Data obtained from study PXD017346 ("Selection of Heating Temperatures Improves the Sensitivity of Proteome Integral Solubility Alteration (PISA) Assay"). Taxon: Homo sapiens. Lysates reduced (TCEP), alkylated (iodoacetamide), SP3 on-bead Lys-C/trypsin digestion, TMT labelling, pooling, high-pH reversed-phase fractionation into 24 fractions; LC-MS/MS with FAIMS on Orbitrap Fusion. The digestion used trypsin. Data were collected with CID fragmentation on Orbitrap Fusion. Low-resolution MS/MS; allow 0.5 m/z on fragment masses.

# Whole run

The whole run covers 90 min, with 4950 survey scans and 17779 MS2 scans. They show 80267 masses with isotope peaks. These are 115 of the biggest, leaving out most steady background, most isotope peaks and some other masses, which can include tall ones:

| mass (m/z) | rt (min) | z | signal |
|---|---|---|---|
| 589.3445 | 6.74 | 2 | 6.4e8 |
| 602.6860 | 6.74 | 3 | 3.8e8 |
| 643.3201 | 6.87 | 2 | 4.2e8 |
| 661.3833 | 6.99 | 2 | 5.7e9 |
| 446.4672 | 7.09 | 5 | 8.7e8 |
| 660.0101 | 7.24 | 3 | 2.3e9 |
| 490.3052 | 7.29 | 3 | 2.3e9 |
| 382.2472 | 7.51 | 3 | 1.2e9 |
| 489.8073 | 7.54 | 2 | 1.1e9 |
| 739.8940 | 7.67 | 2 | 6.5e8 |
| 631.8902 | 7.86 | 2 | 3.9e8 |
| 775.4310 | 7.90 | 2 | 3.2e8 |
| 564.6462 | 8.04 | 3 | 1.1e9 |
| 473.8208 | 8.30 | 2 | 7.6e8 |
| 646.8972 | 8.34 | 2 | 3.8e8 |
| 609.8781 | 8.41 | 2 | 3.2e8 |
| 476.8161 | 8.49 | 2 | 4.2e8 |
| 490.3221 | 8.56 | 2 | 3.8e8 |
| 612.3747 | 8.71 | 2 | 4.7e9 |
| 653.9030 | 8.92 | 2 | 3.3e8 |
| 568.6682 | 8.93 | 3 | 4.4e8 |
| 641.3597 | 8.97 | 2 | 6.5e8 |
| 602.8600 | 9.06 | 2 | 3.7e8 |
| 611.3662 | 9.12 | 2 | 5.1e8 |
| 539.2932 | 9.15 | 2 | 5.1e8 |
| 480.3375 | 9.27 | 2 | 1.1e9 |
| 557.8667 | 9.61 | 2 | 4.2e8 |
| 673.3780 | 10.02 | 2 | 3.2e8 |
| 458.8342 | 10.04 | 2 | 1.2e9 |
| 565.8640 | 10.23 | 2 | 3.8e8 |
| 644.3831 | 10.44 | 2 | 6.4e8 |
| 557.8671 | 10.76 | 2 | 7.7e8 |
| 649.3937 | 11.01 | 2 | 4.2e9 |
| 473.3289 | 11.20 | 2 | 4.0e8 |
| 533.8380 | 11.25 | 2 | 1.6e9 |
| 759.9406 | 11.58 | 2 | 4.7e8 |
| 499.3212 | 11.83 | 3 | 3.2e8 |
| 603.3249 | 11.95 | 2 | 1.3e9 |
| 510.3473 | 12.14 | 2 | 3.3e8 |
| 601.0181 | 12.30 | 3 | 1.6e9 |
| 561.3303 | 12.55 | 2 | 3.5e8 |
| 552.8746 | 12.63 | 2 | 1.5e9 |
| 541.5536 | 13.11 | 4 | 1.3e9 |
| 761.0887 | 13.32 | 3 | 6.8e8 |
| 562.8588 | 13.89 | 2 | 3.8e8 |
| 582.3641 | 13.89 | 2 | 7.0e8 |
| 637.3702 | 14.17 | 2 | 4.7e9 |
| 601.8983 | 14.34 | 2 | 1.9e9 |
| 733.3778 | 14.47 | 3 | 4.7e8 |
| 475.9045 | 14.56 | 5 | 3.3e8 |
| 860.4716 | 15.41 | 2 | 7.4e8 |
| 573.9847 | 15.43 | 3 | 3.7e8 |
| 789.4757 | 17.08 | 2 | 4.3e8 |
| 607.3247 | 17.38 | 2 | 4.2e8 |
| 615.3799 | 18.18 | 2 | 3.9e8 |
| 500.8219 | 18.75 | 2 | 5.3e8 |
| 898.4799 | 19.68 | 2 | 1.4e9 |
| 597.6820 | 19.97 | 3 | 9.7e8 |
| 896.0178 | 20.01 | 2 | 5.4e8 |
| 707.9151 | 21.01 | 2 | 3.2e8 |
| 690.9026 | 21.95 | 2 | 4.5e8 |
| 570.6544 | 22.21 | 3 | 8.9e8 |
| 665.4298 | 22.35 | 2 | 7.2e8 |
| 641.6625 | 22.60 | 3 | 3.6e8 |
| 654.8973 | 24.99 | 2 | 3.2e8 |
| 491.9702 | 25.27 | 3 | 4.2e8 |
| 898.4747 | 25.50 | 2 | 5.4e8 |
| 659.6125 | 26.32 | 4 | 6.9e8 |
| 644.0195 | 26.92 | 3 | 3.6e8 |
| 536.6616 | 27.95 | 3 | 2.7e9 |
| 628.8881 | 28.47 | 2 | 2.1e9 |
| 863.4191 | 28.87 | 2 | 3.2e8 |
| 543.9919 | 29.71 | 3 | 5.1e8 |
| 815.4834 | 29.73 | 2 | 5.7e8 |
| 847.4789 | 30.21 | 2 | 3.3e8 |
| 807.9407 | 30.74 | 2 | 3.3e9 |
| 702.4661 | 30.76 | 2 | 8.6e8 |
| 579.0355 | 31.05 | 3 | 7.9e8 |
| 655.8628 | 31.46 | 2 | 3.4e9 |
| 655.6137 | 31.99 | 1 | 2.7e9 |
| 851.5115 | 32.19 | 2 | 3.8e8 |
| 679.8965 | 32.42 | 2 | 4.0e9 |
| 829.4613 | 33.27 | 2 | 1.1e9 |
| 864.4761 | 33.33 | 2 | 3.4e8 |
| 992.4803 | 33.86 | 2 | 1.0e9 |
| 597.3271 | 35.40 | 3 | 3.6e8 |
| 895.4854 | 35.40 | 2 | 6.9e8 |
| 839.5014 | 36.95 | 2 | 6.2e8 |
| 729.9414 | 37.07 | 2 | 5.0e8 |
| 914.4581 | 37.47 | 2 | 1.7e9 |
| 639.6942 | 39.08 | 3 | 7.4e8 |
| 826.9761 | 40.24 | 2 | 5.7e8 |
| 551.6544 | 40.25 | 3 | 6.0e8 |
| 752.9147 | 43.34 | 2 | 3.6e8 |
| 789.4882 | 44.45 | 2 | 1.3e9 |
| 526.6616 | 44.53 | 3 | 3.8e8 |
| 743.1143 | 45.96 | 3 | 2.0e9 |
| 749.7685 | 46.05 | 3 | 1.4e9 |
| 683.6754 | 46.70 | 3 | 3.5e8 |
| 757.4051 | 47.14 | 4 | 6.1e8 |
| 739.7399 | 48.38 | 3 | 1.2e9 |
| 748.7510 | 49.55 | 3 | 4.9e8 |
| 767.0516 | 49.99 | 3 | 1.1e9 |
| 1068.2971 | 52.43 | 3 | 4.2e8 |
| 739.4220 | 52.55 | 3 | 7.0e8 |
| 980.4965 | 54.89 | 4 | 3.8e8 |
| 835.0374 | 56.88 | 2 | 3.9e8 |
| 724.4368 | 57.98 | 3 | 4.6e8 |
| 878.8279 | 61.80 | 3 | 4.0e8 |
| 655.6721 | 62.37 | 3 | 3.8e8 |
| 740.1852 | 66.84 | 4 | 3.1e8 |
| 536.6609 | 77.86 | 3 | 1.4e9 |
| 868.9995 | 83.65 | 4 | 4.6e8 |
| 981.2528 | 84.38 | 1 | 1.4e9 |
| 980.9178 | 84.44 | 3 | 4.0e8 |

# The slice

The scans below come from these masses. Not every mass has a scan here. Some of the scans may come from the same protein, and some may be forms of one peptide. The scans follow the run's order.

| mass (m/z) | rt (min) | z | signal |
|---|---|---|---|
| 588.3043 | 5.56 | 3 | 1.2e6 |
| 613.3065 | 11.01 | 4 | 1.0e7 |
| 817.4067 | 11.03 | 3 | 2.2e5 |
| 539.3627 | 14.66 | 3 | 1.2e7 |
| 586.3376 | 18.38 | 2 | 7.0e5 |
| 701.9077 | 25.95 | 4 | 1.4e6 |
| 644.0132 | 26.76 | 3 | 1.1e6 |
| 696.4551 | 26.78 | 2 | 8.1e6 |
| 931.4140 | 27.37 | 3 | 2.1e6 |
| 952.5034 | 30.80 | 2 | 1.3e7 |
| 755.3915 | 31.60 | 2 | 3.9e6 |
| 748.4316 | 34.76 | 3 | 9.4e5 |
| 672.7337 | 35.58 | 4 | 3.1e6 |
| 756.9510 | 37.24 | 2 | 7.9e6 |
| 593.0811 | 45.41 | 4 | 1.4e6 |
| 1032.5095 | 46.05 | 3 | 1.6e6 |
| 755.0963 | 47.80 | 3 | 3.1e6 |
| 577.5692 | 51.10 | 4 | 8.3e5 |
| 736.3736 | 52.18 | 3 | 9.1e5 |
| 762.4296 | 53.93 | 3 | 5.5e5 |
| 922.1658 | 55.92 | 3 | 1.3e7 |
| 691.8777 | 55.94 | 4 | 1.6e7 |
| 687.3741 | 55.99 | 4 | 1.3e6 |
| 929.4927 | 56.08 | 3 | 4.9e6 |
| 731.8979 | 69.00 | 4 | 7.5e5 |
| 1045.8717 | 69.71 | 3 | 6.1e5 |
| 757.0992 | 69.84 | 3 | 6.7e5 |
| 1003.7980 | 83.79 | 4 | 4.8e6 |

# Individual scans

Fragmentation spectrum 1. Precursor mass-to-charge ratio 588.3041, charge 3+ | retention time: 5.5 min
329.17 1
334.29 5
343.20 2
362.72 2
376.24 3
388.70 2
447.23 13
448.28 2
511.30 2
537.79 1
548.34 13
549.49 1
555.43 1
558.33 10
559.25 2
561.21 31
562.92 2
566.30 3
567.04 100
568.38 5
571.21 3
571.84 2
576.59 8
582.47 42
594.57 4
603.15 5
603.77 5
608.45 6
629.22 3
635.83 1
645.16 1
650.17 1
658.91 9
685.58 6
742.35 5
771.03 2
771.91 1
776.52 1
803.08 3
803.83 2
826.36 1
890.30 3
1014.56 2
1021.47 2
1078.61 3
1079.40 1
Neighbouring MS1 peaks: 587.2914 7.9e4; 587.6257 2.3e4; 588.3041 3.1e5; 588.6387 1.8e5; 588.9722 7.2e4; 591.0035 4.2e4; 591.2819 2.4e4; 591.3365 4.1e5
Annotation: 376.24 y1 +K(+229.16); 447.23 y2 +A; 548.34 y3 +T; 343.20 y4²⁺ +H; 742.35 y5 +G; 603.15 y9²⁺; 558.33 b3 +(+229.16)-VND; 629.22 b4 +A; 890.30 b6 +M(+15.99)N; 1078.61 b8 +MG; 608.45 b9²⁺ +H; 658.91 b10²⁺ +T; 582.47 precursor-H2O³⁺; 448.28 y2+i; 549.49 y3+i; 559.25 b3+i
Peptide candidates:
1. (+229.16)-VNDAM(+15.99)NMGHTAK(+229.16) - 0.98
From: Ubiquinone biosynthesis protein COQ9, mitochondrial (COQ9, O75208)

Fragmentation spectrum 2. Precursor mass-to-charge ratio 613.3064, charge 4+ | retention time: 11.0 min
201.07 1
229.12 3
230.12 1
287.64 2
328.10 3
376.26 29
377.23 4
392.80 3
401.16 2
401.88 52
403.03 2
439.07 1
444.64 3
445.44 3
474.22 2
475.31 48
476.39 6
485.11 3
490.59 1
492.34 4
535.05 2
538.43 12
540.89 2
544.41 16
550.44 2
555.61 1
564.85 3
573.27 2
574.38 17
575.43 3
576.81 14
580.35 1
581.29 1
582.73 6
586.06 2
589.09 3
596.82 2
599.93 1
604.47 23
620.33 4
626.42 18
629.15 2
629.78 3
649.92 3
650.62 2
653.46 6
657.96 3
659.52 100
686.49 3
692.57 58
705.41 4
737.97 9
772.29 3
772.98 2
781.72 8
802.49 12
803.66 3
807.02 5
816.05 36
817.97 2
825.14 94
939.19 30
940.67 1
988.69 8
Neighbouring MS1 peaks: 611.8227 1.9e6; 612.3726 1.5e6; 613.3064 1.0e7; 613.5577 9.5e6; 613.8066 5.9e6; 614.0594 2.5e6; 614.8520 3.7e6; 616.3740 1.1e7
Annotation: 376.26 y1 +K(+229.16); 475.31 y2 +V; 574.38 y3 +V; 705.41 y4 +M; 802.49 y5 +P; 401.88 y5²⁺; 564.85 b8²⁺; 657.96 b10²⁺ +EG; 737.97 b11²⁺ +C(+57.02); 781.72 b12²⁺ +S; 825.14 b13²⁺ +S; 939.19 b15²⁺ +PM; 620.33 b9-H2O²⁺; 772.29 b12-H2O²⁺; 816.05 b13-H2O²⁺; 377.23 y1+i; 476.39 y2+i; 575.43 y3+i; 803.66 y5+i
Peptide candidates:
1. (+229.16)-AMHQAQTMEGC(+57.02)SSPMVVK(+229.16) - 0.99
From: CUGBP Elav-like family member 1 (CELF1, Q92879)

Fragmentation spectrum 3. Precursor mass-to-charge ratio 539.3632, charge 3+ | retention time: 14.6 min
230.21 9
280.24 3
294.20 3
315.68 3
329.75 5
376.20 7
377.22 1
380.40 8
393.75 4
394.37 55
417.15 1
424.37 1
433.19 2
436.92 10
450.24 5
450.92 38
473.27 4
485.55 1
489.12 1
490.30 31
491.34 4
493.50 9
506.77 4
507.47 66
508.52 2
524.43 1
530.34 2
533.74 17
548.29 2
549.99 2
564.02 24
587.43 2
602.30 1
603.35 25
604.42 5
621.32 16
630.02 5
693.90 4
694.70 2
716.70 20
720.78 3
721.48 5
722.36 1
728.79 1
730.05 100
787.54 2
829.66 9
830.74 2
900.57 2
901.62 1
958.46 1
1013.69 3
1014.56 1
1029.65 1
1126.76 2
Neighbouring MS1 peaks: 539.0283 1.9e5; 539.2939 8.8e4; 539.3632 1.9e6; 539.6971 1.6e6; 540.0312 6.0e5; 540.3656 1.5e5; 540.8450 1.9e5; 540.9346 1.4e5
Annotation: 376.20 y1 +K(+229.16); 490.30 y2 +N; 603.35 y3 +I; 716.70 y4 +L; 829.66 y5 +I; 1029.65 y7 +AE; 294.20 b1²⁺ +(+229.16)-K(+229.16); 329.75 b2²⁺ +A; 394.37 b3²⁺ +E; 900.57 b4 +I; 450.92 b4²⁺; 1013.69 b5 +L; 507.47 b5²⁺; 1126.76 b6 +I; 564.02 b6²⁺; 621.32 b7²⁺ +N; 473.27 y2-NH3; 533.74 precursor-H2O³⁺; 377.22 y1+i; 491.34 y2+i; 604.42 y3+i; 830.74 y5+i; 901.62 b4+i; 1014.56 b5+i
Peptide candidates:
1. (+229.16)-K(+229.16)AEILINK(+229.16) - 0.99
From: Microtubule-associated tumor suppressor 1 (MTUS1, Q9ULD2)

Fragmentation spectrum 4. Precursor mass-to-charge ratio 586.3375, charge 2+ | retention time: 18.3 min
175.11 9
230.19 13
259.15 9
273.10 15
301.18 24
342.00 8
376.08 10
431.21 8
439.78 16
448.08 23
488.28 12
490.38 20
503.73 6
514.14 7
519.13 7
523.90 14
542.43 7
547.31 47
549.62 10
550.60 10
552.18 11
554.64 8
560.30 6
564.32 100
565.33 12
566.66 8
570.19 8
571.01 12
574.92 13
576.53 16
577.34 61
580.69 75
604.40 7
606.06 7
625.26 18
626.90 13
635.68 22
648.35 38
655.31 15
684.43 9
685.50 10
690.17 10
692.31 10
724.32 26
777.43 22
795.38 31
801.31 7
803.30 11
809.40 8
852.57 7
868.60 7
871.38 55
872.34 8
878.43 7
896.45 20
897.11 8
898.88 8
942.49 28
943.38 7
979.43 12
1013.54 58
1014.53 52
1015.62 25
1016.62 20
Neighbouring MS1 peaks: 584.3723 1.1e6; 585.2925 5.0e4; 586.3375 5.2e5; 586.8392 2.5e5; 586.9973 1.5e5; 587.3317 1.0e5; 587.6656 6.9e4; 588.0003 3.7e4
Annotation: 175.11 y1 +R; 625.26 y5; 724.32 y6 +V; 871.38 y7 +F; 301.18 b1 +(+229.16)-A; 448.08 b2 +F; 547.31 b3 +V; 648.35 b4 +T; 795.38 b5 +F; 896.45 b6 +T; 777.43 b5-H2O; 878.43 b6-H2O; 979.43 b7-H2O; 273.10 a1; 577.34 precursor-H2O²⁺; 872.34 y7+i
Peptide candidates:
1. (+229.16)-AFVTFTTR - 0.99
From: CUGBP Elav-like family member 1 (CELF1, Q92879)

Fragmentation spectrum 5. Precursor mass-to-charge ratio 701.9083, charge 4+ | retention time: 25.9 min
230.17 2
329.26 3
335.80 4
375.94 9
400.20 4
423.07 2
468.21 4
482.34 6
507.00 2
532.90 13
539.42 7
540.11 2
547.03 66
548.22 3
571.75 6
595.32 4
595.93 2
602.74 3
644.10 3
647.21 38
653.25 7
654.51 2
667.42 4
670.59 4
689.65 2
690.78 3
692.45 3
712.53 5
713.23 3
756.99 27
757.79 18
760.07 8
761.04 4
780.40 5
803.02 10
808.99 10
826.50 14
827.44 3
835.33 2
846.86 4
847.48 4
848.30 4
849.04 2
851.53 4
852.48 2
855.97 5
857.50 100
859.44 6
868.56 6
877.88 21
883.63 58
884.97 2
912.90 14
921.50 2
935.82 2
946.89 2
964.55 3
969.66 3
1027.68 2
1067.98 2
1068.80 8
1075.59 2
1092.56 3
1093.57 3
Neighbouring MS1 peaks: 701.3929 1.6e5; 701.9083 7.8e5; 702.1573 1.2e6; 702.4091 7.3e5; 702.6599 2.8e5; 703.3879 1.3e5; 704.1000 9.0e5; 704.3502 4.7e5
Annotation: 400.20 y3 +PQR; 868.56 y7; 647.21 y11²⁺; 760.07 y13²⁺ +PE; 921.50 y16²⁺ +EPP; 826.50 y22³⁺; 329.26 b1 +(+229.16)-V; 670.59 b4 +GQR; 1092.56 b8; 547.03 b8²⁺; 692.45 b11²⁺ +PPP; 756.99 b12²⁺ +E; 855.97 b14²⁺ +PT; 877.88 b22³⁺; 851.53 y7-NH3; 964.55 y8-NH3; 1075.59 b8-NH3; 852.48 y7-NH3+i
Peptide candidates:
1. (+229.16)-VGQRPPVEPPPEPTLLALQRPQR - 0.99
From: Histone deacetylase 7 (HDAC7, Q8WUI4)

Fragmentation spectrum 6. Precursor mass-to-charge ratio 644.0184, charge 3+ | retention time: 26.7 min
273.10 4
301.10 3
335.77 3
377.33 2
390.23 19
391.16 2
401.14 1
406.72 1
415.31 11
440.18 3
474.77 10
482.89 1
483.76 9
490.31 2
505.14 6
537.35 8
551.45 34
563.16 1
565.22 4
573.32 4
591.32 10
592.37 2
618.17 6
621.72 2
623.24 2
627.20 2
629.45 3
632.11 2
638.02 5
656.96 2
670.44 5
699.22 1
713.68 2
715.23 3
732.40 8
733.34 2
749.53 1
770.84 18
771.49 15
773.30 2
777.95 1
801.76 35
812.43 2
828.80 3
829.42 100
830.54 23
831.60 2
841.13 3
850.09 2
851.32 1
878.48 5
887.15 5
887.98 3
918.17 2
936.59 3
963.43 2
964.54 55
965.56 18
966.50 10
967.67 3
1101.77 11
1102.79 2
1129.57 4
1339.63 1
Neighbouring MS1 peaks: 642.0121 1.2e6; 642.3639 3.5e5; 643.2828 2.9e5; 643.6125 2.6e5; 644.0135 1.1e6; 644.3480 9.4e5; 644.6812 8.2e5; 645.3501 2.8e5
Annotation: 390.23 y4; 505.14 y5 +D; 618.17 y6 +I; 732.40 y7 +N; 829.42 y8 +P; 415.31 y8²⁺; 483.76 y9²⁺ +H; 1129.57 y10 +Y; 565.22 y10²⁺; 621.72 y11²⁺ +I; 377.33 b1 +(+229.16)-F; 591.32 b3 +LT; 801.76 b5 +PI; 964.54 b6 +Y; 1101.77 b7 +H; 551.45 b7²⁺; 656.96 b9²⁺ +PN; 770.84 b11²⁺ +ID; 878.48 b14²⁺ +SAG; 474.77 y9-H2O²⁺; 573.32 b3-H2O; 841.13 b13-H2O²⁺; 936.59 a6; 391.16 y4+i; 592.37 b3+i; 733.34 y7+i; 830.54 y8+i; 965.56 b6+i; 1102.79 b7+i
Peptide candidates:
1. (+229.16)-FLTPIYHPNIDSAGR - 0.99
From: Ubiquitin-conjugating enzyme E2 T (UBE2T, Q9NPD8)

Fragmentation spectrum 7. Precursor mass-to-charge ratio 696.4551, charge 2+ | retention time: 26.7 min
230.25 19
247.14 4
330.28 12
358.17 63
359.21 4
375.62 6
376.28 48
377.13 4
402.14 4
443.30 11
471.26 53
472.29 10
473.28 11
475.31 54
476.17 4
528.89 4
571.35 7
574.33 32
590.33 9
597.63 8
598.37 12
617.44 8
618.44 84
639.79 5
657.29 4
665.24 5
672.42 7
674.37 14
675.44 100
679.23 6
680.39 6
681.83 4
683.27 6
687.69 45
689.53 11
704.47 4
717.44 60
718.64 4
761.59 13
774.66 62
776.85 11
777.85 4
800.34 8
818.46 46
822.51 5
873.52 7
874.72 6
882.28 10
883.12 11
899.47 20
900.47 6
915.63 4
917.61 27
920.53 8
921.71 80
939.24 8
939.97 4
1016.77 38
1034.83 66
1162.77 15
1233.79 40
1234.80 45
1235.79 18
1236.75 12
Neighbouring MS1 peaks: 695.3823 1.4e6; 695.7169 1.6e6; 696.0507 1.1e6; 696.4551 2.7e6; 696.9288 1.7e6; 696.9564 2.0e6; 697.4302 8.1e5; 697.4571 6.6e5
Annotation: 376.28 y1 +K(+229.16); 475.31 y2 +V; 574.33 y3 +V; 675.44 y4 +T; 774.66 y5 +V; 921.71 y6 +F; 1034.83 y7 +L; 358.17 b1 +(+229.16)-Q; 471.26 b2 +L; 618.44 b3 +F; 717.44 b4 +V; 818.46 b5 +T; 917.61 b6 +V; 1016.77 b7 +V; 800.34 b5-H2O; 899.47 b6-H2O; 330.28 a1; 443.30 a2; 590.33 a3; 689.53 a4; 687.69 precursor-H2O²⁺; 377.13 y1+i; 472.29 b2+i; 476.17 y2+i; 718.64 b4+i
Peptide candidates:
1. (+229.16)-QLFVTVVK(+229.16) - 0.99
From: Ankyrin repeat domain-containing protein 17 (ANKRD17, O75179)

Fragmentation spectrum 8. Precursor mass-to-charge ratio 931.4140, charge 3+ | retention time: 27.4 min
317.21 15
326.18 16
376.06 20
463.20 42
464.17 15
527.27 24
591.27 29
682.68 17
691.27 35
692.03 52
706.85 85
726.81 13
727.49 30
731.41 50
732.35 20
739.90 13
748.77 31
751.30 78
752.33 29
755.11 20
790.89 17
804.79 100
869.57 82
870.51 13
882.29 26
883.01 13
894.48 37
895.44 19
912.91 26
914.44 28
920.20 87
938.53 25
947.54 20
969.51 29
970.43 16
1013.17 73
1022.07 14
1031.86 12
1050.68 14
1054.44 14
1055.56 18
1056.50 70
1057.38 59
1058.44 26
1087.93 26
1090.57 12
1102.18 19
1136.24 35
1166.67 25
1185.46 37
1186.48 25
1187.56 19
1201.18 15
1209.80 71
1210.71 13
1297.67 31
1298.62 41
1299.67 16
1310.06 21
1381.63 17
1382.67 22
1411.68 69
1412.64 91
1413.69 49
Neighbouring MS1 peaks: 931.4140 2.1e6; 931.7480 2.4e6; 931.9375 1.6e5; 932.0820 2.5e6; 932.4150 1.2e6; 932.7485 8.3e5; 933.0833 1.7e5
Annotation: 463.20 y4; 591.27 y5 +Q; 751.30 y6 +C(+57.02); 882.29 y7 +M; 969.51 y8 +S; 1056.50 y9 +S; 1185.46 y10 +E; 1381.63 y12 +PV; 691.27 y12²⁺; 748.77 y13²⁺ +N; 1031.86 y17²⁺; 317.21 b1 +(+229.16)-S; 527.27 b3 +PL; 731.41 b5 +GF; 894.48 b6 +Y; 1054.44 b7 +C(+57.02); 1297.67 b9 +DQ; 1411.68 b10 +N; 755.11 b11²⁺ +P; 804.79 b12²⁺ +V; 912.91 b14²⁺ +ES; 1310.06 b21²⁺; 376.06 y3 or y6²⁺; 464.17 y4+i; 732.35 b5+i; 752.33 y6+i; 895.44 b6+i; 970.43 y8+i; 1057.38 y9+i; 1186.48 y10+i
Peptide candidates:
1. (+229.16)-SPLGFYC(+57.02)DQNPVESSMC(+57.02)QSNSR - 0.99
From: Nuclear receptor coactivator 3 (NCOA3, Q9Y6Q9)

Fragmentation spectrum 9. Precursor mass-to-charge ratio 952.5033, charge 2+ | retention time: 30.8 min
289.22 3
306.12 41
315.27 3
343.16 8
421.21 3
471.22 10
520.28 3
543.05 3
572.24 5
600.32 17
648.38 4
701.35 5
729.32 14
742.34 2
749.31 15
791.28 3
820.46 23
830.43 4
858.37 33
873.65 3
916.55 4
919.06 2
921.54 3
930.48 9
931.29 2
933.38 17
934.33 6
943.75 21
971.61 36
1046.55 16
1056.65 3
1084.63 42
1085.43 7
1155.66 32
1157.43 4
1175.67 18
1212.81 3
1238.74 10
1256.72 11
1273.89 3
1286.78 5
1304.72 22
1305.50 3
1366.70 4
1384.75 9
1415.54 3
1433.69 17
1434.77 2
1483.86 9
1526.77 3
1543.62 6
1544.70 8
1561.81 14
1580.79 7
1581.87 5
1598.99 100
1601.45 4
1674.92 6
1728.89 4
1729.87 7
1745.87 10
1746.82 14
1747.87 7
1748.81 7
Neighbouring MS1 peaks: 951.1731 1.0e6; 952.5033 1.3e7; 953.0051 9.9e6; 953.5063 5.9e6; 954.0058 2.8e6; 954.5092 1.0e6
Annotation: 306.12 y2 +MR; 421.21 y3 +D; 520.28 y4 +V; 648.38 y5 +Q; 749.31 y6 +T; 820.46 y7 +A; 933.38 y8 +L; 1046.55 y9 +L; 1175.67 y10 +E; 1304.72 y11 +E; 1433.69 y12 +E; 1561.81 y13 +Q; 343.16 b1 +(+229.16)-L; 471.22 b2 +Q; 600.32 b3 +E; 729.32 b4 +E; 858.37 b5 +E; 971.61 b6 +L; 1084.63 b7 +L; 1155.66 b8 +A; 1256.72 b9 +T; 1384.75 b10 +Q; 1483.86 b11 +V; 1598.99 b12 +D; 1729.87 b13 +M; 289.22 y2-NH3; 916.55 y8-NH3; 1286.78 y11-H2O; 1415.54 y12-H2O; 1543.62 y13-H2O; 1544.70 y13-NH3; 1238.74 b9-H2O; 1366.70 b10-H2O; 1580.79 b12-H2O; 315.27 a1; 572.24 a3; 701.35 a4; 830.43 a5; 1056.65 a7; 943.75 precursor-H2O²⁺; 934.33 y8+i; 1085.43 b7+i; 1434.77 y12+i
Peptide candidates:
1. (+229.16)-LQEEELLATQVDMR - 0.99
From: Coiled-coil domain-containing protein 50 (CCDC50, Q8IVM0)

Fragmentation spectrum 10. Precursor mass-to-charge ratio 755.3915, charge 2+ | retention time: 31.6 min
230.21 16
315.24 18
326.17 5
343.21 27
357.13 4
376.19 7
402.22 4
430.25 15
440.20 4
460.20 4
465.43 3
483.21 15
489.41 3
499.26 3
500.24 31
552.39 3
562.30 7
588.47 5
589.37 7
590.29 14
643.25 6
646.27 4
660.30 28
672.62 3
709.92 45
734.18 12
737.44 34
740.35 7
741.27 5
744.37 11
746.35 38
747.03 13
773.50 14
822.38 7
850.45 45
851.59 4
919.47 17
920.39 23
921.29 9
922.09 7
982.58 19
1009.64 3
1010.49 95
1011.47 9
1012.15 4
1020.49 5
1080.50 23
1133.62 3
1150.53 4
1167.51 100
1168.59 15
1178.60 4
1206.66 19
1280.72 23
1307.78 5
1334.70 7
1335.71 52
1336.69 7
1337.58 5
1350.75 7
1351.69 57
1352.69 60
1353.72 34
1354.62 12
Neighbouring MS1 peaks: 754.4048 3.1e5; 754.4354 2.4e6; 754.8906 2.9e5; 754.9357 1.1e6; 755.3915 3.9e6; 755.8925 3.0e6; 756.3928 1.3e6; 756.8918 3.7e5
Annotation: 500.24 y4; 660.30 y5 +C(+57.02); 773.50 y6 +L; 920.39 y7 +F; 1080.50 y8 +C(+57.02); 1167.51 y9 +S; 343.21 b1 +(+229.16)-L; 430.25 b2 +S; 590.29 b3 +C(+57.02); 737.44 b4 +F; 850.45 b5 +L; 1010.49 b6 +C(+57.02); 1206.66 b8 +PV; 1335.71 b9 +E; 483.21 y4-NH3; 643.25 y5-NH3; 1150.53 y9-NH3; 315.24 a1; 402.22 a2; 562.30 a3; 822.38 a5; 1178.60 a8; 746.35 precursor-H2O²⁺; 851.59 b5+i; 921.29 y7+i; 1011.47 b6+i; 1168.59 y9+i; 1336.69 b9+i
Peptide candidates:
1. (+229.16)-LSC(+57.02)FLC(+57.02)PVER - 0.99
From: Rho family-interacting cell polarization regulator 1 (RIPOR1, Q6ZS17)

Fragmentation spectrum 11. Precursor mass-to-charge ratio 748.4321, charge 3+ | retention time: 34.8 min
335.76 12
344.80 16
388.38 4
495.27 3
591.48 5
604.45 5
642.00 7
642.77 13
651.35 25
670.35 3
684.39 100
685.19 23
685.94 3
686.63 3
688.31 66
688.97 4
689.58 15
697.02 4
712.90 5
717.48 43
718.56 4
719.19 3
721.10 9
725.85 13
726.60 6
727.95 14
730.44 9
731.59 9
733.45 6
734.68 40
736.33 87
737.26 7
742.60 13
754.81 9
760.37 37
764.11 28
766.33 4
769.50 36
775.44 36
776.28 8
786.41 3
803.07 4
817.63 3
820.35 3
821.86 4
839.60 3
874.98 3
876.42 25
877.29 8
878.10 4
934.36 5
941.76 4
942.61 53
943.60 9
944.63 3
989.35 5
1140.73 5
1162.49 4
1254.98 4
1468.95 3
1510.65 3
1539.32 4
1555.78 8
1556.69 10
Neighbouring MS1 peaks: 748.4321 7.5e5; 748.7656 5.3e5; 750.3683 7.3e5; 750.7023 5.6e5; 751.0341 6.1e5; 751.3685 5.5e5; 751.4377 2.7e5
Annotation: 591.48 y3 +NTK(+229.16); 688.31 y4 +P; 344.80 y4²⁺; 775.44 y5 +S; 388.38 y5²⁺; 876.42 y6 +T; 495.27 y7²⁺ +L; 651.35 y10²⁺ +PTN; 764.11 y12²⁺ +PQ; 820.35 y13²⁺ +L; 604.45 b3 +(+229.16)-FQV; 717.48 b4 +L; 942.61 b6 +PQ; 1140.73 b8 +PT; 684.39 b10²⁺ +NL; 1468.95 b11 +T; 734.68 b11²⁺; 1555.78 b12 +S; 670.35 y4-H2O; 754.81 y12-H2O²⁺; 725.85 b11-H2O²⁺; 769.50 b12-H2O²⁺; 874.98 b14-H2O²⁺; 689.58 a4; 642.77 y10-H2O²⁺ or y10-NH3²⁺; 742.60 precursor-H2O³⁺; 718.56 b4+i; 776.28 y5+i; 877.29 y6+i; 943.60 b6+i; 1556.69 b12+i
Peptide candidates:
1. (+229.16)-FQVLPQPTNLTSPNTK(+229.16) - 0.99
From: Protein PMS2CL (PMS2CL, Q68D20)

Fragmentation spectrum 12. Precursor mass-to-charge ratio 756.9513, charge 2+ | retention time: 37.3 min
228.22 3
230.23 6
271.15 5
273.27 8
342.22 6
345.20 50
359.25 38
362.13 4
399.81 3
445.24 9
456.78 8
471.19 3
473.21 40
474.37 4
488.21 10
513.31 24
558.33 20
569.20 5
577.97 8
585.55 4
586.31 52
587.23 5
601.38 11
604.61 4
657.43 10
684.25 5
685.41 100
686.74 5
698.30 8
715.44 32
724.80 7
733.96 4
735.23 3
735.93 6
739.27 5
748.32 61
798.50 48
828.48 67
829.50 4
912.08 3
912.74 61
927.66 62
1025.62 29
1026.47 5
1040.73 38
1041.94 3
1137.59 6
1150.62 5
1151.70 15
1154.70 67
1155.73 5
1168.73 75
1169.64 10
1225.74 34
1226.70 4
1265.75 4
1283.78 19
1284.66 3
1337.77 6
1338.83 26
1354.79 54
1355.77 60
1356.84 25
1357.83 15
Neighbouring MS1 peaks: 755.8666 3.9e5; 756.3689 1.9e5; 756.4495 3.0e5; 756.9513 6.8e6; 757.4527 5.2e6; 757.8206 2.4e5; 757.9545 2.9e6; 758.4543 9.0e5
Annotation: 359.25 y3 +ALR; 488.21 y4 +E; 601.38 y5 +I; 715.44 y6 +N; 828.48 y7 +L; 927.66 y8 +V; 1040.73 y9 +L; 1168.73 y10 +Q; 345.20 b1 +(+229.16)-D; 473.21 b2 +Q; 586.31 b3 +L; 685.41 b4 +V; 798.50 b5 +L; 1025.62 b7 +NI; 1154.70 b8 +E; 1225.74 b9 +A; 1338.83 b10 +L; 271.15 y2-NH3; 342.22 y3-NH3; 471.19 y4-NH3; 1150.62 y10-H2O; 1151.70 y10-NH3; 569.20 b3-NH3; 1137.59 b8-NH3; 445.24 a2; 558.33 a3; 657.43 a4; 748.32 precursor-H2O²⁺; 474.37 b2+i; 587.23 b3+i; 829.50 y7+i; 1026.47 b7+i; 1155.73 b8+i; 1169.64 y10+i; 1226.70 b9+i
Peptide candidates:
1. (+229.16)-DQLVLNIEALR - 0.99
From: Liprin-alpha-1 (PPFIA1, Q13136)

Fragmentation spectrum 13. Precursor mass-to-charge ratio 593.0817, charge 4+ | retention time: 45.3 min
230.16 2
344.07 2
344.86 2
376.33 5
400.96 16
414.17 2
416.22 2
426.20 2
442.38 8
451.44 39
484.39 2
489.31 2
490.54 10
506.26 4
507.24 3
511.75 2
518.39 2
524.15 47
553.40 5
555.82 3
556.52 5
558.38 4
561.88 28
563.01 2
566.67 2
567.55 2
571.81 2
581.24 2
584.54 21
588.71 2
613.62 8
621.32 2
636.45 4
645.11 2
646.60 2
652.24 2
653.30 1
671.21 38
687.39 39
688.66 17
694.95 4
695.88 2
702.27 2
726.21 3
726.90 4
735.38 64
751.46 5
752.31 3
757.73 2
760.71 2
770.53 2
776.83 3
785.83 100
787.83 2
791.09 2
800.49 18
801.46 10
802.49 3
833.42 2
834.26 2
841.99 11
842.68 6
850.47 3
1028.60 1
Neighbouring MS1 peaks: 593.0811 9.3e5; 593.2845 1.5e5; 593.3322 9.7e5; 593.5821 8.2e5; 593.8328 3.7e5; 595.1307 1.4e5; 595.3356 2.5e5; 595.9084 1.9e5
Annotation: 416.22 y3 +QIR; 553.40 y4 +H; 751.46 y6 +VV; 376.33 y6²⁺; 555.82 y9²⁺ +FLV; 613.62 y10²⁺ +D; 671.21 y11²⁺ +D; 735.38 y12²⁺ +Q; 490.54 y12³⁺; 785.83 y13²⁺ +T; 524.15 y13³⁺; 841.99 y14²⁺ +I; 561.88 y14³⁺; 558.38 b4; 687.39 b5 +E; 800.49 b6 +I; 400.96 b6²⁺; 451.44 b7²⁺ +T; 621.32 b10-H2O²⁺; 694.95 b11-H2O²⁺; 752.31 y6+i; 801.46 b6+i
Peptide candidates:
1. (+229.16)-LASGEITQDDFLVVVHQIR - 0.99
From: Pre-mRNA cleavage complex 2 protein Pcf11 (PCF11, O94913)

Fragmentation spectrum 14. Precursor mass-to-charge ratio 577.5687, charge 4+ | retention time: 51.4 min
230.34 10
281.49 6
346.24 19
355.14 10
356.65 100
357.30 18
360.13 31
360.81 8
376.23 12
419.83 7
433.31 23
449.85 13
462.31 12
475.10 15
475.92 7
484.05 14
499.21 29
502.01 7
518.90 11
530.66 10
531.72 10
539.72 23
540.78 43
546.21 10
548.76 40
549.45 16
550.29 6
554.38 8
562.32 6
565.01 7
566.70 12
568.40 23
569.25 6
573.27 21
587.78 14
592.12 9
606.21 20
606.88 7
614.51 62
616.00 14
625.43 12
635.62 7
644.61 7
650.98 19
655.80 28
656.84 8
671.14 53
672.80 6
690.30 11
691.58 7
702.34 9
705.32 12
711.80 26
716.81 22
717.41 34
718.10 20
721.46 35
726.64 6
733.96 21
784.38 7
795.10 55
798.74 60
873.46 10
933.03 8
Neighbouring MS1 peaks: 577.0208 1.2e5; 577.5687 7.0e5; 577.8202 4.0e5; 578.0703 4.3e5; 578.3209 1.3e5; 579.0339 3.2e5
Annotation: no ion series assigned
Peptide candidates: unknown

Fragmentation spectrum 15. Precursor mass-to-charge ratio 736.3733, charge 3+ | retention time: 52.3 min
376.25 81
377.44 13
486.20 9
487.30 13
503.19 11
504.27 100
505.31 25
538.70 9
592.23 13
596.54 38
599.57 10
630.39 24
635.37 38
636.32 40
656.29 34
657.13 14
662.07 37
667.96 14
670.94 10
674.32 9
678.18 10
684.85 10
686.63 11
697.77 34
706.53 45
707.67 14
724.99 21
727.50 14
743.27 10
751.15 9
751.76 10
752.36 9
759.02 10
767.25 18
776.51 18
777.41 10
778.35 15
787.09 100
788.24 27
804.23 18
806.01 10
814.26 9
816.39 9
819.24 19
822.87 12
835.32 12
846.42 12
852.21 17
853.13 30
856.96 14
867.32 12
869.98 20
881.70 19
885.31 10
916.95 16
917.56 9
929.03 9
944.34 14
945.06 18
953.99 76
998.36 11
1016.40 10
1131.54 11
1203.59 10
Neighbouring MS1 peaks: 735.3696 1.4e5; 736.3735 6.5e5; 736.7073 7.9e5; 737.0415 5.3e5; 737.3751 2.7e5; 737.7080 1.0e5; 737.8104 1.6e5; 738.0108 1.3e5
Annotation: 376.25 y1 +K(+229.16); 504.27 y2 +Q; 635.37 y3 +M; 706.53 y4 +A; 835.32 y5 +E; 596.54 y9²⁺; 662.07 y10²⁺ +M; 697.77 y11²⁺ +A; 776.51 y13²⁺ +SA; 656.29 b6; 743.27 b7 +S; 1016.40 b10 +AAM; 1131.54 b11 +D; 630.39 b13²⁺ +AG; 787.09 b16²⁺ +LEA; 487.30 y2-NH3; 377.44 y1+i; 505.31 y2+i; 657.13 b6+i; 707.67 y4+i
Peptide candidates:
1. TSLPAWSAAMDAGLEAMQK(+229.16) - 0.99
From: Triokinase/FMN cyclase (TKFC, Q3LXA3)

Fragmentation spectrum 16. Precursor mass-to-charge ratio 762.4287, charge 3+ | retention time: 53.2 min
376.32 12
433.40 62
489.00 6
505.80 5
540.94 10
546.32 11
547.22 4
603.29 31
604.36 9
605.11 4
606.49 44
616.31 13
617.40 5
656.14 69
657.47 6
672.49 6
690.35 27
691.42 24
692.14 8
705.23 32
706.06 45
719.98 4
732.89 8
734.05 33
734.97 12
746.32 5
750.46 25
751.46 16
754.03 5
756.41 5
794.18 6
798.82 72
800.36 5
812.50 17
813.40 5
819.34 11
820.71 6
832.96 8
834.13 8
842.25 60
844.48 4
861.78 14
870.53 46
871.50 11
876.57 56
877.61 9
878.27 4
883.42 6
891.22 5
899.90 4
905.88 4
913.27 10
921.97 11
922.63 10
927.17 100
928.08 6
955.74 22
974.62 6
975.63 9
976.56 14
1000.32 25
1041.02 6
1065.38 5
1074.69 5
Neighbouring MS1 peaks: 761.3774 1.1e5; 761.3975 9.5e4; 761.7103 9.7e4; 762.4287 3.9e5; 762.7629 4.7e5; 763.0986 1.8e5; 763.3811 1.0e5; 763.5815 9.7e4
Annotation: 376.32 y1 +K(+229.16); 433.40 y2 +G; 546.32 y3 +L; 690.35 y5 +SG; 819.34 y6 +E; 876.57 y7 +G; 975.63 y8 +V; 1074.69 y9 +V; 921.97 y15²⁺; 540.94 b7²⁺; 606.49 b8²⁺ +M; 656.14 b9²⁺ +V; 705.23 b10²⁺ +V; 734.05 b11²⁺ +G; 798.82 b12²⁺ +E; 842.25 b13²⁺ +S; 870.53 b14²⁺ +G; 927.17 b15²⁺ +L; 955.74 b16²⁺ +G; 672.49 y5-H2O; 913.27 y15-H2O²⁺; 603.29 y4 or y10²⁺; 547.22 y3+i; 877.61 y7+i
Peptide candidates:
1. (+229.16)-RGFEFTLMVVGESGLGK(+229.16) - 0.99
From: Septin-7 (SEPTIN7, Q16181)

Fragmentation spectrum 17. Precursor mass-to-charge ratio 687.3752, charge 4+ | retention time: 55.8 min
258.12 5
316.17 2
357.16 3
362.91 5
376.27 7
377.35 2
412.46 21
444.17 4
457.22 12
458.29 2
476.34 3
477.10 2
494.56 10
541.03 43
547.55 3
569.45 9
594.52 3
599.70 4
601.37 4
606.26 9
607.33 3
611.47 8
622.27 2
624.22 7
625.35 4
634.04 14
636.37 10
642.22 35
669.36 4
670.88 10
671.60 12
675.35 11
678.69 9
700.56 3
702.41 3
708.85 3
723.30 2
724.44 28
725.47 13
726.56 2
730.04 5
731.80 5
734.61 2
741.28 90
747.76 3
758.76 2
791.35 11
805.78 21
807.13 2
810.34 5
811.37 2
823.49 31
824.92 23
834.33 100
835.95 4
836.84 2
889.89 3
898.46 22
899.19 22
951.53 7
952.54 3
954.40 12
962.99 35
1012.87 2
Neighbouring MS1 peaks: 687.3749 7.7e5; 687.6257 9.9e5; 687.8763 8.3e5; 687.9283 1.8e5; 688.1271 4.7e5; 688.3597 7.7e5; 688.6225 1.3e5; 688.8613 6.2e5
Annotation: 376.27 y1 +K(+229.16); 624.22 y3 +FT; 741.28 y11²⁺; 805.78 y12²⁺ +E; 834.33 y13²⁺ +G; 898.46 y14²⁺ +E; 457.22 b2 +(+229.16)-NL; 611.47 b4 +PG; 724.44 b5 +L; 823.49 b6 +V; 412.46 b6²⁺; 951.53 b7 +Q; 541.03 b8²⁺ +E; 569.45 b9²⁺ +G; 634.04 b10²⁺ +E; 606.26 y3-H2O; 824.92 y13-H2O²⁺; 316.17 a1; 377.35 y1+i; 458.29 b2+i; 725.47 b5+i; 952.54 b7+i
Peptide candidates:
1. (+229.16)-NLPGLVQEGEPFSEEAT(-18.01)LFTK(+229.16) - 0.35
2. (+229.16)-NLPGLVQEGEPFS(-18.01)EEATLFTK(+229.16) - 0.20
3. (+229.16)-NLPGLVQEGEPFSE(-18.01)EATLFTK(+229.16) - 0.10
4. (+229.16)-NLPGLVQEGEPFSEE(-18.01)ATLFTK(+229.16) - 0.10
From: Staphylococcal nuclease domain-containing protein 1 (SND1, Q7KZF4), if the peptide is right

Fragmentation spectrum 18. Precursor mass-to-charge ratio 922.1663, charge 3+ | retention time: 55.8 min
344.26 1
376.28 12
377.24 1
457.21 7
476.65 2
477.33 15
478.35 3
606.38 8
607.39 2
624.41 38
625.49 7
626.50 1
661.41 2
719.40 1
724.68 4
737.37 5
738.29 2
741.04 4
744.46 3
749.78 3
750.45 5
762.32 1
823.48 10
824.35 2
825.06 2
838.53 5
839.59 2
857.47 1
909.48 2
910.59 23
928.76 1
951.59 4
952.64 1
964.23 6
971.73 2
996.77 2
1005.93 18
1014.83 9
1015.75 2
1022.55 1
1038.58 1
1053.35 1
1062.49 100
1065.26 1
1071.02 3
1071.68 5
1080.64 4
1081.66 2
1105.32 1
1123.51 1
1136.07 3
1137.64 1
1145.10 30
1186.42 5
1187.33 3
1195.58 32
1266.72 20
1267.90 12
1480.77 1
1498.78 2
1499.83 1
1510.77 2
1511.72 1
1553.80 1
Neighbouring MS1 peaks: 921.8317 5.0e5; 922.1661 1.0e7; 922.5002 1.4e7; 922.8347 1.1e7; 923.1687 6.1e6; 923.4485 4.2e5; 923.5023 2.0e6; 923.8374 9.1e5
Annotation: 376.28 y1 +K(+229.16); 477.33 y2 +T; 624.41 y3 +F; 737.37 y4 +L; 838.53 y5 +T; 1498.78 y11; 749.78 y11²⁺; 457.21 b2 +(+229.16)-NL; 823.48 b6; 951.59 b7 +Q; 1080.64 b8 +E; 1266.72 b10 +GE; 1510.77 b12 +PF; 964.23 b16²⁺; 1014.83 b17²⁺ +T; 1071.02 b18²⁺ +L; 1195.58 b20²⁺ +FT; 606.38 y3-H2O; 741.04 y11-H2O²⁺; 1005.93 b17-H2O²⁺ or b17-NH3²⁺; 1062.49 b18-H2O²⁺ or b8-H2O; 377.24 y1+i; 478.35 y2+i; 607.39 y3-H2O+i; 625.49 y3+i; 738.29 y4+i; 824.35 b6+i; 839.59 y5+i; 952.64 b7+i; 1081.66 b8+i; 1267.90 b10+i; 1499.83 y11+i; 1511.72 b12+i
Peptide candidates:
1. (+229.16)-NLPGLVQEGEPFSEEATLFTK(+229.16) - 0.99
From: Staphylococcal nuclease domain-containing protein 1 (SND1, Q7KZF4)

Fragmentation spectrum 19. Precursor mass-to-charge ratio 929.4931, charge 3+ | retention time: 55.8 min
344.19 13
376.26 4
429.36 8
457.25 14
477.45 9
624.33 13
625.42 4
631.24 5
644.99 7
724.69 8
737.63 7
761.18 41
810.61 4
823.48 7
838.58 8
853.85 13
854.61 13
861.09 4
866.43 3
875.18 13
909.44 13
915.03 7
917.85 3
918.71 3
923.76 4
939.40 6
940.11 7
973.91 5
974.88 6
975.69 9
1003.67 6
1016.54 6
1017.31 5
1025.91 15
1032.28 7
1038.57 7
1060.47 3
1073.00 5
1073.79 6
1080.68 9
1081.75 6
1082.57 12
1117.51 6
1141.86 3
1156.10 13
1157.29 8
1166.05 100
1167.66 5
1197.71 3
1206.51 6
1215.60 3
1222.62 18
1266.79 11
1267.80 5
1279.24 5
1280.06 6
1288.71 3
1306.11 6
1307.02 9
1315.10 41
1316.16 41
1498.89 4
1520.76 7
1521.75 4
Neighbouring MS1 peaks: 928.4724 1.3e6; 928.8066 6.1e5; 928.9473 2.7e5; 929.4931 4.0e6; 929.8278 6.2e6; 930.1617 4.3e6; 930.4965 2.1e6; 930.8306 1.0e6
Compared with scan 18, this peptide measures about 21.98 Da heavier. The peaks in common include scan 18's b6, b8, y1, y2, y3, y4, y5 and y11. Moved by the same mass, divided by the ion's charge: that scan's b10 to 1288.71, b17²⁺ to 1025.91.
Annotation: 376.26 y1 +K(+229.16); 477.45 y2 +T; 624.33 y3 +F; 737.63 y4 +L; 838.58 y5 +T; 1038.57 y7 +EA; 1167.66 y8 +E; 1498.89 y11 +PFS; 853.85 y13²⁺ +GE(+21.98); 1032.28 y16²⁺ +VQE; 1166.05 y19²⁺ +PGL; 1222.62 y20²⁺ +L; 344.19 b1 +(+229.16)-N; 457.25 b2 +L; 724.69 b5 +PGL; 823.48 b6 +V; 1080.68 b8 +QE; 1288.71 b10 +GE(+21.98); 644.99 b10²⁺; 810.61 b13²⁺ +PFS; 875.18 b14²⁺ +E; 1025.91 b17²⁺ +EAT; 1016.54 b17-H2O²⁺; 429.36 a2; 909.44 y6 or y14-H2O²⁺; 625.42 y3+i; 1081.75 b8+i
Peptide candidates:
1. (+229.16)-NLPGLVQEGEPFSEEATLFTK(+229.16) + a sodium ion in place of a proton (+21.982 Da) (site open) - 0.90
From: Staphylococcal nuclease domain-containing protein 1 (SND1, Q7KZF4)

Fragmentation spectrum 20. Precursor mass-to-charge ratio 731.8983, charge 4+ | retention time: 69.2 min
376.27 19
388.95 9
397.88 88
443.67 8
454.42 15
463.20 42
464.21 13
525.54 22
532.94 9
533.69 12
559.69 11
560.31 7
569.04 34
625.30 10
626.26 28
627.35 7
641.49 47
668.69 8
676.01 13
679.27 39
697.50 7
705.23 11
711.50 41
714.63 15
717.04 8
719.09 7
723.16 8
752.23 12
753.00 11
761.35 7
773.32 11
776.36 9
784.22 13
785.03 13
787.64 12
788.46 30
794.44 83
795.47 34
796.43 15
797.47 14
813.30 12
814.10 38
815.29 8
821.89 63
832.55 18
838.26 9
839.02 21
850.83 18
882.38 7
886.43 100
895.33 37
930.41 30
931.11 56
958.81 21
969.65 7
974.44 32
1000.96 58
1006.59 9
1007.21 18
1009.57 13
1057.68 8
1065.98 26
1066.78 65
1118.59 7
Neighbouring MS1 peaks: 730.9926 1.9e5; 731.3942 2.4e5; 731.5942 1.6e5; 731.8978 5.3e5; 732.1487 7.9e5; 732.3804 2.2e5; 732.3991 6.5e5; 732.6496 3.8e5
Annotation: 376.27 y1 +K(+229.16); 463.20 y2 +S; 626.26 y3 +Y; 697.50 y4 +A; 794.44 y5 +P; 397.88 y5²⁺; 454.42 y6²⁺ +I; 625.30 y10²⁺; 676.01 y11²⁺ +T; 711.50 y12²⁺ +A; 813.30 y14²⁺ +GF; 773.32 b5; 886.43 b6 +I; 443.67 b6²⁺; 752.23 b11²⁺; 838.26 b13²⁺ +AT; 930.41 b15²⁺ +IA; 974.44 b16²⁺ +S; 1009.57 b17²⁺ +A; 1065.98 b18²⁺ +I; 569.04 y9²⁺ or b8²⁺; 895.33 y15²⁺ or b14²⁺; 464.21 y2+i; 627.35 y3+i; 795.47 y5+i
Peptide candidates:
1. (+229.16)-TEEAIIYSYGFATIASAIPAYSK(+229.16) - 0.99
From: Serine palmitoyltransferase 1 (SPTLC1, O15269)

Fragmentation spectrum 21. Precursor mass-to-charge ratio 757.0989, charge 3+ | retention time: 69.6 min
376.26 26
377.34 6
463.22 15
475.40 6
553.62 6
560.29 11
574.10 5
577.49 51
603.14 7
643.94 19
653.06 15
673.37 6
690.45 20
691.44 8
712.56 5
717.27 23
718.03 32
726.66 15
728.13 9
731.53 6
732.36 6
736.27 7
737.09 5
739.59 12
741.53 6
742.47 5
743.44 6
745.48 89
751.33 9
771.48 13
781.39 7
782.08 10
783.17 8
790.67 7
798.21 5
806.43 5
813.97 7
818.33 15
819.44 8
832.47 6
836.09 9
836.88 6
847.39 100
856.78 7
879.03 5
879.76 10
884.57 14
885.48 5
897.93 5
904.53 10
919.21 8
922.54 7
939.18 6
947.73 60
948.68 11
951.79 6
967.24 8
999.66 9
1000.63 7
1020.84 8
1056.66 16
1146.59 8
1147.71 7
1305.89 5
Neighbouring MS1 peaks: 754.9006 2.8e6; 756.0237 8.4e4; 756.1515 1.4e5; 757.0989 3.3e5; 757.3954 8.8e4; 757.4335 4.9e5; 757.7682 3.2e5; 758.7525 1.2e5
Annotation: 376.26 y1 +K(+229.16); 463.22 y2 +S; 577.49 y3 +N; 690.45 y4 +L; 806.43 y12²⁺; 771.48 b5; 884.57 b6 +L; 999.66 b7 +D; 1146.59 b8 +F; 653.06 b10²⁺ +GT; 726.66 b11²⁺ +F; 790.67 b12²⁺ +Q; 847.39 b13²⁺ +L; 947.73 b15²⁺ +NS; 560.29 y3-NH3; 673.37 y4-NH3; 643.94 b10-H2O²⁺; 781.39 b12-H2O²⁺; 743.44 a5; 751.33 precursor-H2O³⁺; 377.34 y1+i; 691.44 y4+i; 885.48 b6+i; 1000.63 b7+i; 1147.71 b8+i
Peptide candidates:
1. (+229.16)-SDLLILDFGTFQLNSK(+229.16) - 0.99
From: Intermembrane lipid transfer protein VPS13C (VPS13C, Q709C8)

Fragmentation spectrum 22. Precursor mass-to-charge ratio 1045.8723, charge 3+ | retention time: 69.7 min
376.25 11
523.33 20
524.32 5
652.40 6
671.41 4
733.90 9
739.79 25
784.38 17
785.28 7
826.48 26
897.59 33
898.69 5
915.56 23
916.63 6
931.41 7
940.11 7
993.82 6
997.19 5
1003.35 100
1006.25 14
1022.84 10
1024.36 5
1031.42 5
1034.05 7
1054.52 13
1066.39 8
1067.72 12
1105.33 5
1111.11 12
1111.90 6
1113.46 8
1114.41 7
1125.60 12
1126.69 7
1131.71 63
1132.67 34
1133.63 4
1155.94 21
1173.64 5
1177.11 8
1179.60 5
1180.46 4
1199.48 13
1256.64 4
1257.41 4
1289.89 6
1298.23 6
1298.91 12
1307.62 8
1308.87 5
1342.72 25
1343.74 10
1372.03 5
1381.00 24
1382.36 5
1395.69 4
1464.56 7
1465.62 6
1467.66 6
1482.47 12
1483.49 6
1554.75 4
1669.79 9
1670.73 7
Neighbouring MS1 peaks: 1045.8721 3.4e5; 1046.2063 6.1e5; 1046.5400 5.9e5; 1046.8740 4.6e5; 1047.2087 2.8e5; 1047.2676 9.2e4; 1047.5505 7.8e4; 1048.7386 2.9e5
Annotation: 376.25 y1 +K(+229.16); 523.33 y2 +F; 652.40 y3 +E; 826.48 y5 +SS; 1054.52 y7 +DI; 1125.60 y8 +A; 1256.64 y9 +M; 733.90 y11²⁺ +PL; 897.59 y14²⁺ +PDD; 1003.35 y16²⁺ +PN; 1067.72 y17²⁺ +E; 1111.11 y18²⁺ +S; 1289.89 y21²⁺ +LLM; 671.41 b4; 784.38 b5 +L; 915.56 b6 +M; 1131.71 b8 +SE; 1342.72 b10 +PN; 1554.75 b12 +PD; 1669.79 b13 +D; 1006.25 b16²⁺ +PLM; 1155.94 b19²⁺ +ADI; 1199.48 b20²⁺ +S; 1307.62 b22²⁺ +SE; 1381.00 b23²⁺ +F; 997.19 b16-H2O²⁺; 1298.23 b22-H2O²⁺; 524.32 y2+i; 785.28 b5+i; 916.63 b6+i; 1126.69 y8+i; 1132.67 b8+i; 1343.74 b10+i; 1670.73 b13+i
Peptide candidates:
1. (+229.16)-SIQLLMSEPNPDDPLMADISSEFK(+229.16) - 0.99
From: Ubiquitin-conjugating enzyme E2 T (UBE2T, Q9NPD8)

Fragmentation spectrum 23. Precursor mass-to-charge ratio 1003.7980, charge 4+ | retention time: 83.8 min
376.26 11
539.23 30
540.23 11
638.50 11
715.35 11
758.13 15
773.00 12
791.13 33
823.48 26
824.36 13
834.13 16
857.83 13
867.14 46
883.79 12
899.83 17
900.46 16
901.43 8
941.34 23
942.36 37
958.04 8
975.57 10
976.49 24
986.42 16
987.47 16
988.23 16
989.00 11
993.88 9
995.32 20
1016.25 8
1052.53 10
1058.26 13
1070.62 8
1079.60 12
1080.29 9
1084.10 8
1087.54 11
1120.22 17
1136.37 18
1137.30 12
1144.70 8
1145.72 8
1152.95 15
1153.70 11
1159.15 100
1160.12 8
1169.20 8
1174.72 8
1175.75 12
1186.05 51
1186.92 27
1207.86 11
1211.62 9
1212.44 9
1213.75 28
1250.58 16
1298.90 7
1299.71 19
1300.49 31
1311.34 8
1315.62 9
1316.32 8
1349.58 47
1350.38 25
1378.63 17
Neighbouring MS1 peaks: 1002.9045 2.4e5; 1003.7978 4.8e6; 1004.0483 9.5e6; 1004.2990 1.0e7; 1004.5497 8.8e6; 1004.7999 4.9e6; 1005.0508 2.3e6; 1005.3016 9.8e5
Annotation: 376.26 y1 +K(+229.16); 539.23 y2 +Y; 638.50 y3 +V; 823.48 y5 +GQ; 986.42 y6 +Y; 1087.54 y7 +T; 1144.70 y8 +G; 1315.62 y10 +GN; 941.34 b16²⁺; 1079.60 b18²⁺ +FE; 1136.37 b19²⁺ +L; 1186.05 b20²⁺ +V; 1250.58 b21²⁺ +E; 1299.71 b22²⁺ +V; 1349.58 b23²⁺ +V; 540.23 y2+i; 824.36 y5+i; 1145.72 y8+i
Peptide candidates:
1. (+229.16)-SLVDIDLSSLRDPAGIFELVEVVGNGTYGQVYK(+229.16) - 0.99
From: Mitogen-activated protein kinase kinase kinase kinase 4 (MAP4K4, O95819)

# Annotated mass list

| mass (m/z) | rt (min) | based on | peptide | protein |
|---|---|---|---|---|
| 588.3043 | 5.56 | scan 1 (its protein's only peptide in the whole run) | (+229.16)-VNDAM(+15.99)NMGHTAK(+229.16) | COQ9 (rests on one peptide) |
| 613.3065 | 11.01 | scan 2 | (+229.16)-AMHQAQTMEGC(+57.02)SSPMVVK(+229.16) | CELF1 |
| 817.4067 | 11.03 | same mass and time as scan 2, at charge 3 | (+229.16)-AMHQAQTMEGC(+57.02)SSPMVVK(+229.16) | CELF1 |
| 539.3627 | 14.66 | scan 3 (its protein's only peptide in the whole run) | (+229.16)-K(+229.16)AEILINK(+229.16) | MTUS1 (rests on one peptide) |
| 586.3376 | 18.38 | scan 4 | (+229.16)-AFVTFTTR | CELF1 |
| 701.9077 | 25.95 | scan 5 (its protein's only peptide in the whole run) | (+229.16)-VGQRPPVEPPPEPTLLALQRPQR | HDAC7 (rests on one peptide) |
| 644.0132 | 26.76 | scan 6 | (+229.16)-FLTPIYHPNIDSAGR | UBE2T |
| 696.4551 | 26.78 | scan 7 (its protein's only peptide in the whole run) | (+229.16)-QLFVTVVK(+229.16) | ANKRD17 (rests on one peptide) |
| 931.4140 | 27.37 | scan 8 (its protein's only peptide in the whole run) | (+229.16)-SPLGFYC(+57.02)DQNPVESSMC(+57.02)QSNSR | NCOA3 (rests on one peptide) |
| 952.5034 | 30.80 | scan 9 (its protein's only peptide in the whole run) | (+229.16)-LQEEELLATQVDMR | CCDC50 (rests on one peptide) |
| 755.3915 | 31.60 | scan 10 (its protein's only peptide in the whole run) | (+229.16)-LSC(+57.02)FLC(+57.02)PVER | RIPOR1 (rests on one peptide) |
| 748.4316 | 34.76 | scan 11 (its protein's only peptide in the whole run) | (+229.16)-FQVLPQPTNLTSPNTK(+229.16) | PMS2CL (rests on one peptide) |
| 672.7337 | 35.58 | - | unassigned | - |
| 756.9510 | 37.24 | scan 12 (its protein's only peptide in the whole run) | (+229.16)-DQLVLNIEALR | PPFIA1 (rests on one peptide) |
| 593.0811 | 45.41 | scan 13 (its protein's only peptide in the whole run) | (+229.16)-LASGEITQDDFLVVVHQIR | PCF11 (rests on one peptide) |
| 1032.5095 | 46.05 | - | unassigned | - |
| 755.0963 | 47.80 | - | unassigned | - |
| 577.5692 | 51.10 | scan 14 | unassigned | - |
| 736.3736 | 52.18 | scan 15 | TSLPAWSAAMDAGLEAMQK(+229.16) | TKFC |
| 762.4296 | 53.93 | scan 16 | (+229.16)-RGFEFTLMVVGESGLGK(+229.16) | SEPTIN7 |
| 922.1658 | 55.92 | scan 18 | (+229.16)-NLPGLVQEGEPFSEEATLFTK(+229.16) | SND1 |
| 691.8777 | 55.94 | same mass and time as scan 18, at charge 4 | (+229.16)-NLPGLVQEGEPFSEEATLFTK(+229.16) | SND1 |
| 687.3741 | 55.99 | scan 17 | (+229.16)-NLPGLVQEGEPFSEEAT(-18.01)LFTK(+229.16) (only a guess) | SND1, if the peptide is right |
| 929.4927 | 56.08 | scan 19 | (+229.16)-NLPGLVQEGEPFSEEATLFTK(+229.16) plus a sodium ion in place of a proton (+21.982 Da), site not determined | SND1 |
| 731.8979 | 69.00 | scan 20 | (+229.16)-TEEAIIYSYGFATIASAIPAYSK(+229.16) | SPTLC1 |
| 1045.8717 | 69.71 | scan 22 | (+229.16)-SIQLLMSEPNPDDPLMADISSEFK(+229.16) | UBE2T |
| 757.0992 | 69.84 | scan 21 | (+229.16)-SDLLILDFGTFQLNSK(+229.16) | VPS13C |
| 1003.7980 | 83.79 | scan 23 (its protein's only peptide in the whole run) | (+229.16)-SLVDIDLSSLRDPAGIFELVEVVGNGTYGQVYK(+229.16) | MAP4K4 (rests on one peptide) |

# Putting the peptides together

- Scans 2 and 4: 2 peptides of CUGBP Elav-like family member 1 (CELF1, Q92879). These scans cover residues 151-158 and 167-184 of its 486 residues.
- Scans 6 and 22: 2 peptides of Ubiquitin-conjugating enzyme E2 T (UBE2T, Q9NPD8). These scans cover residues 70-84 and 110-133 of its 197 residues.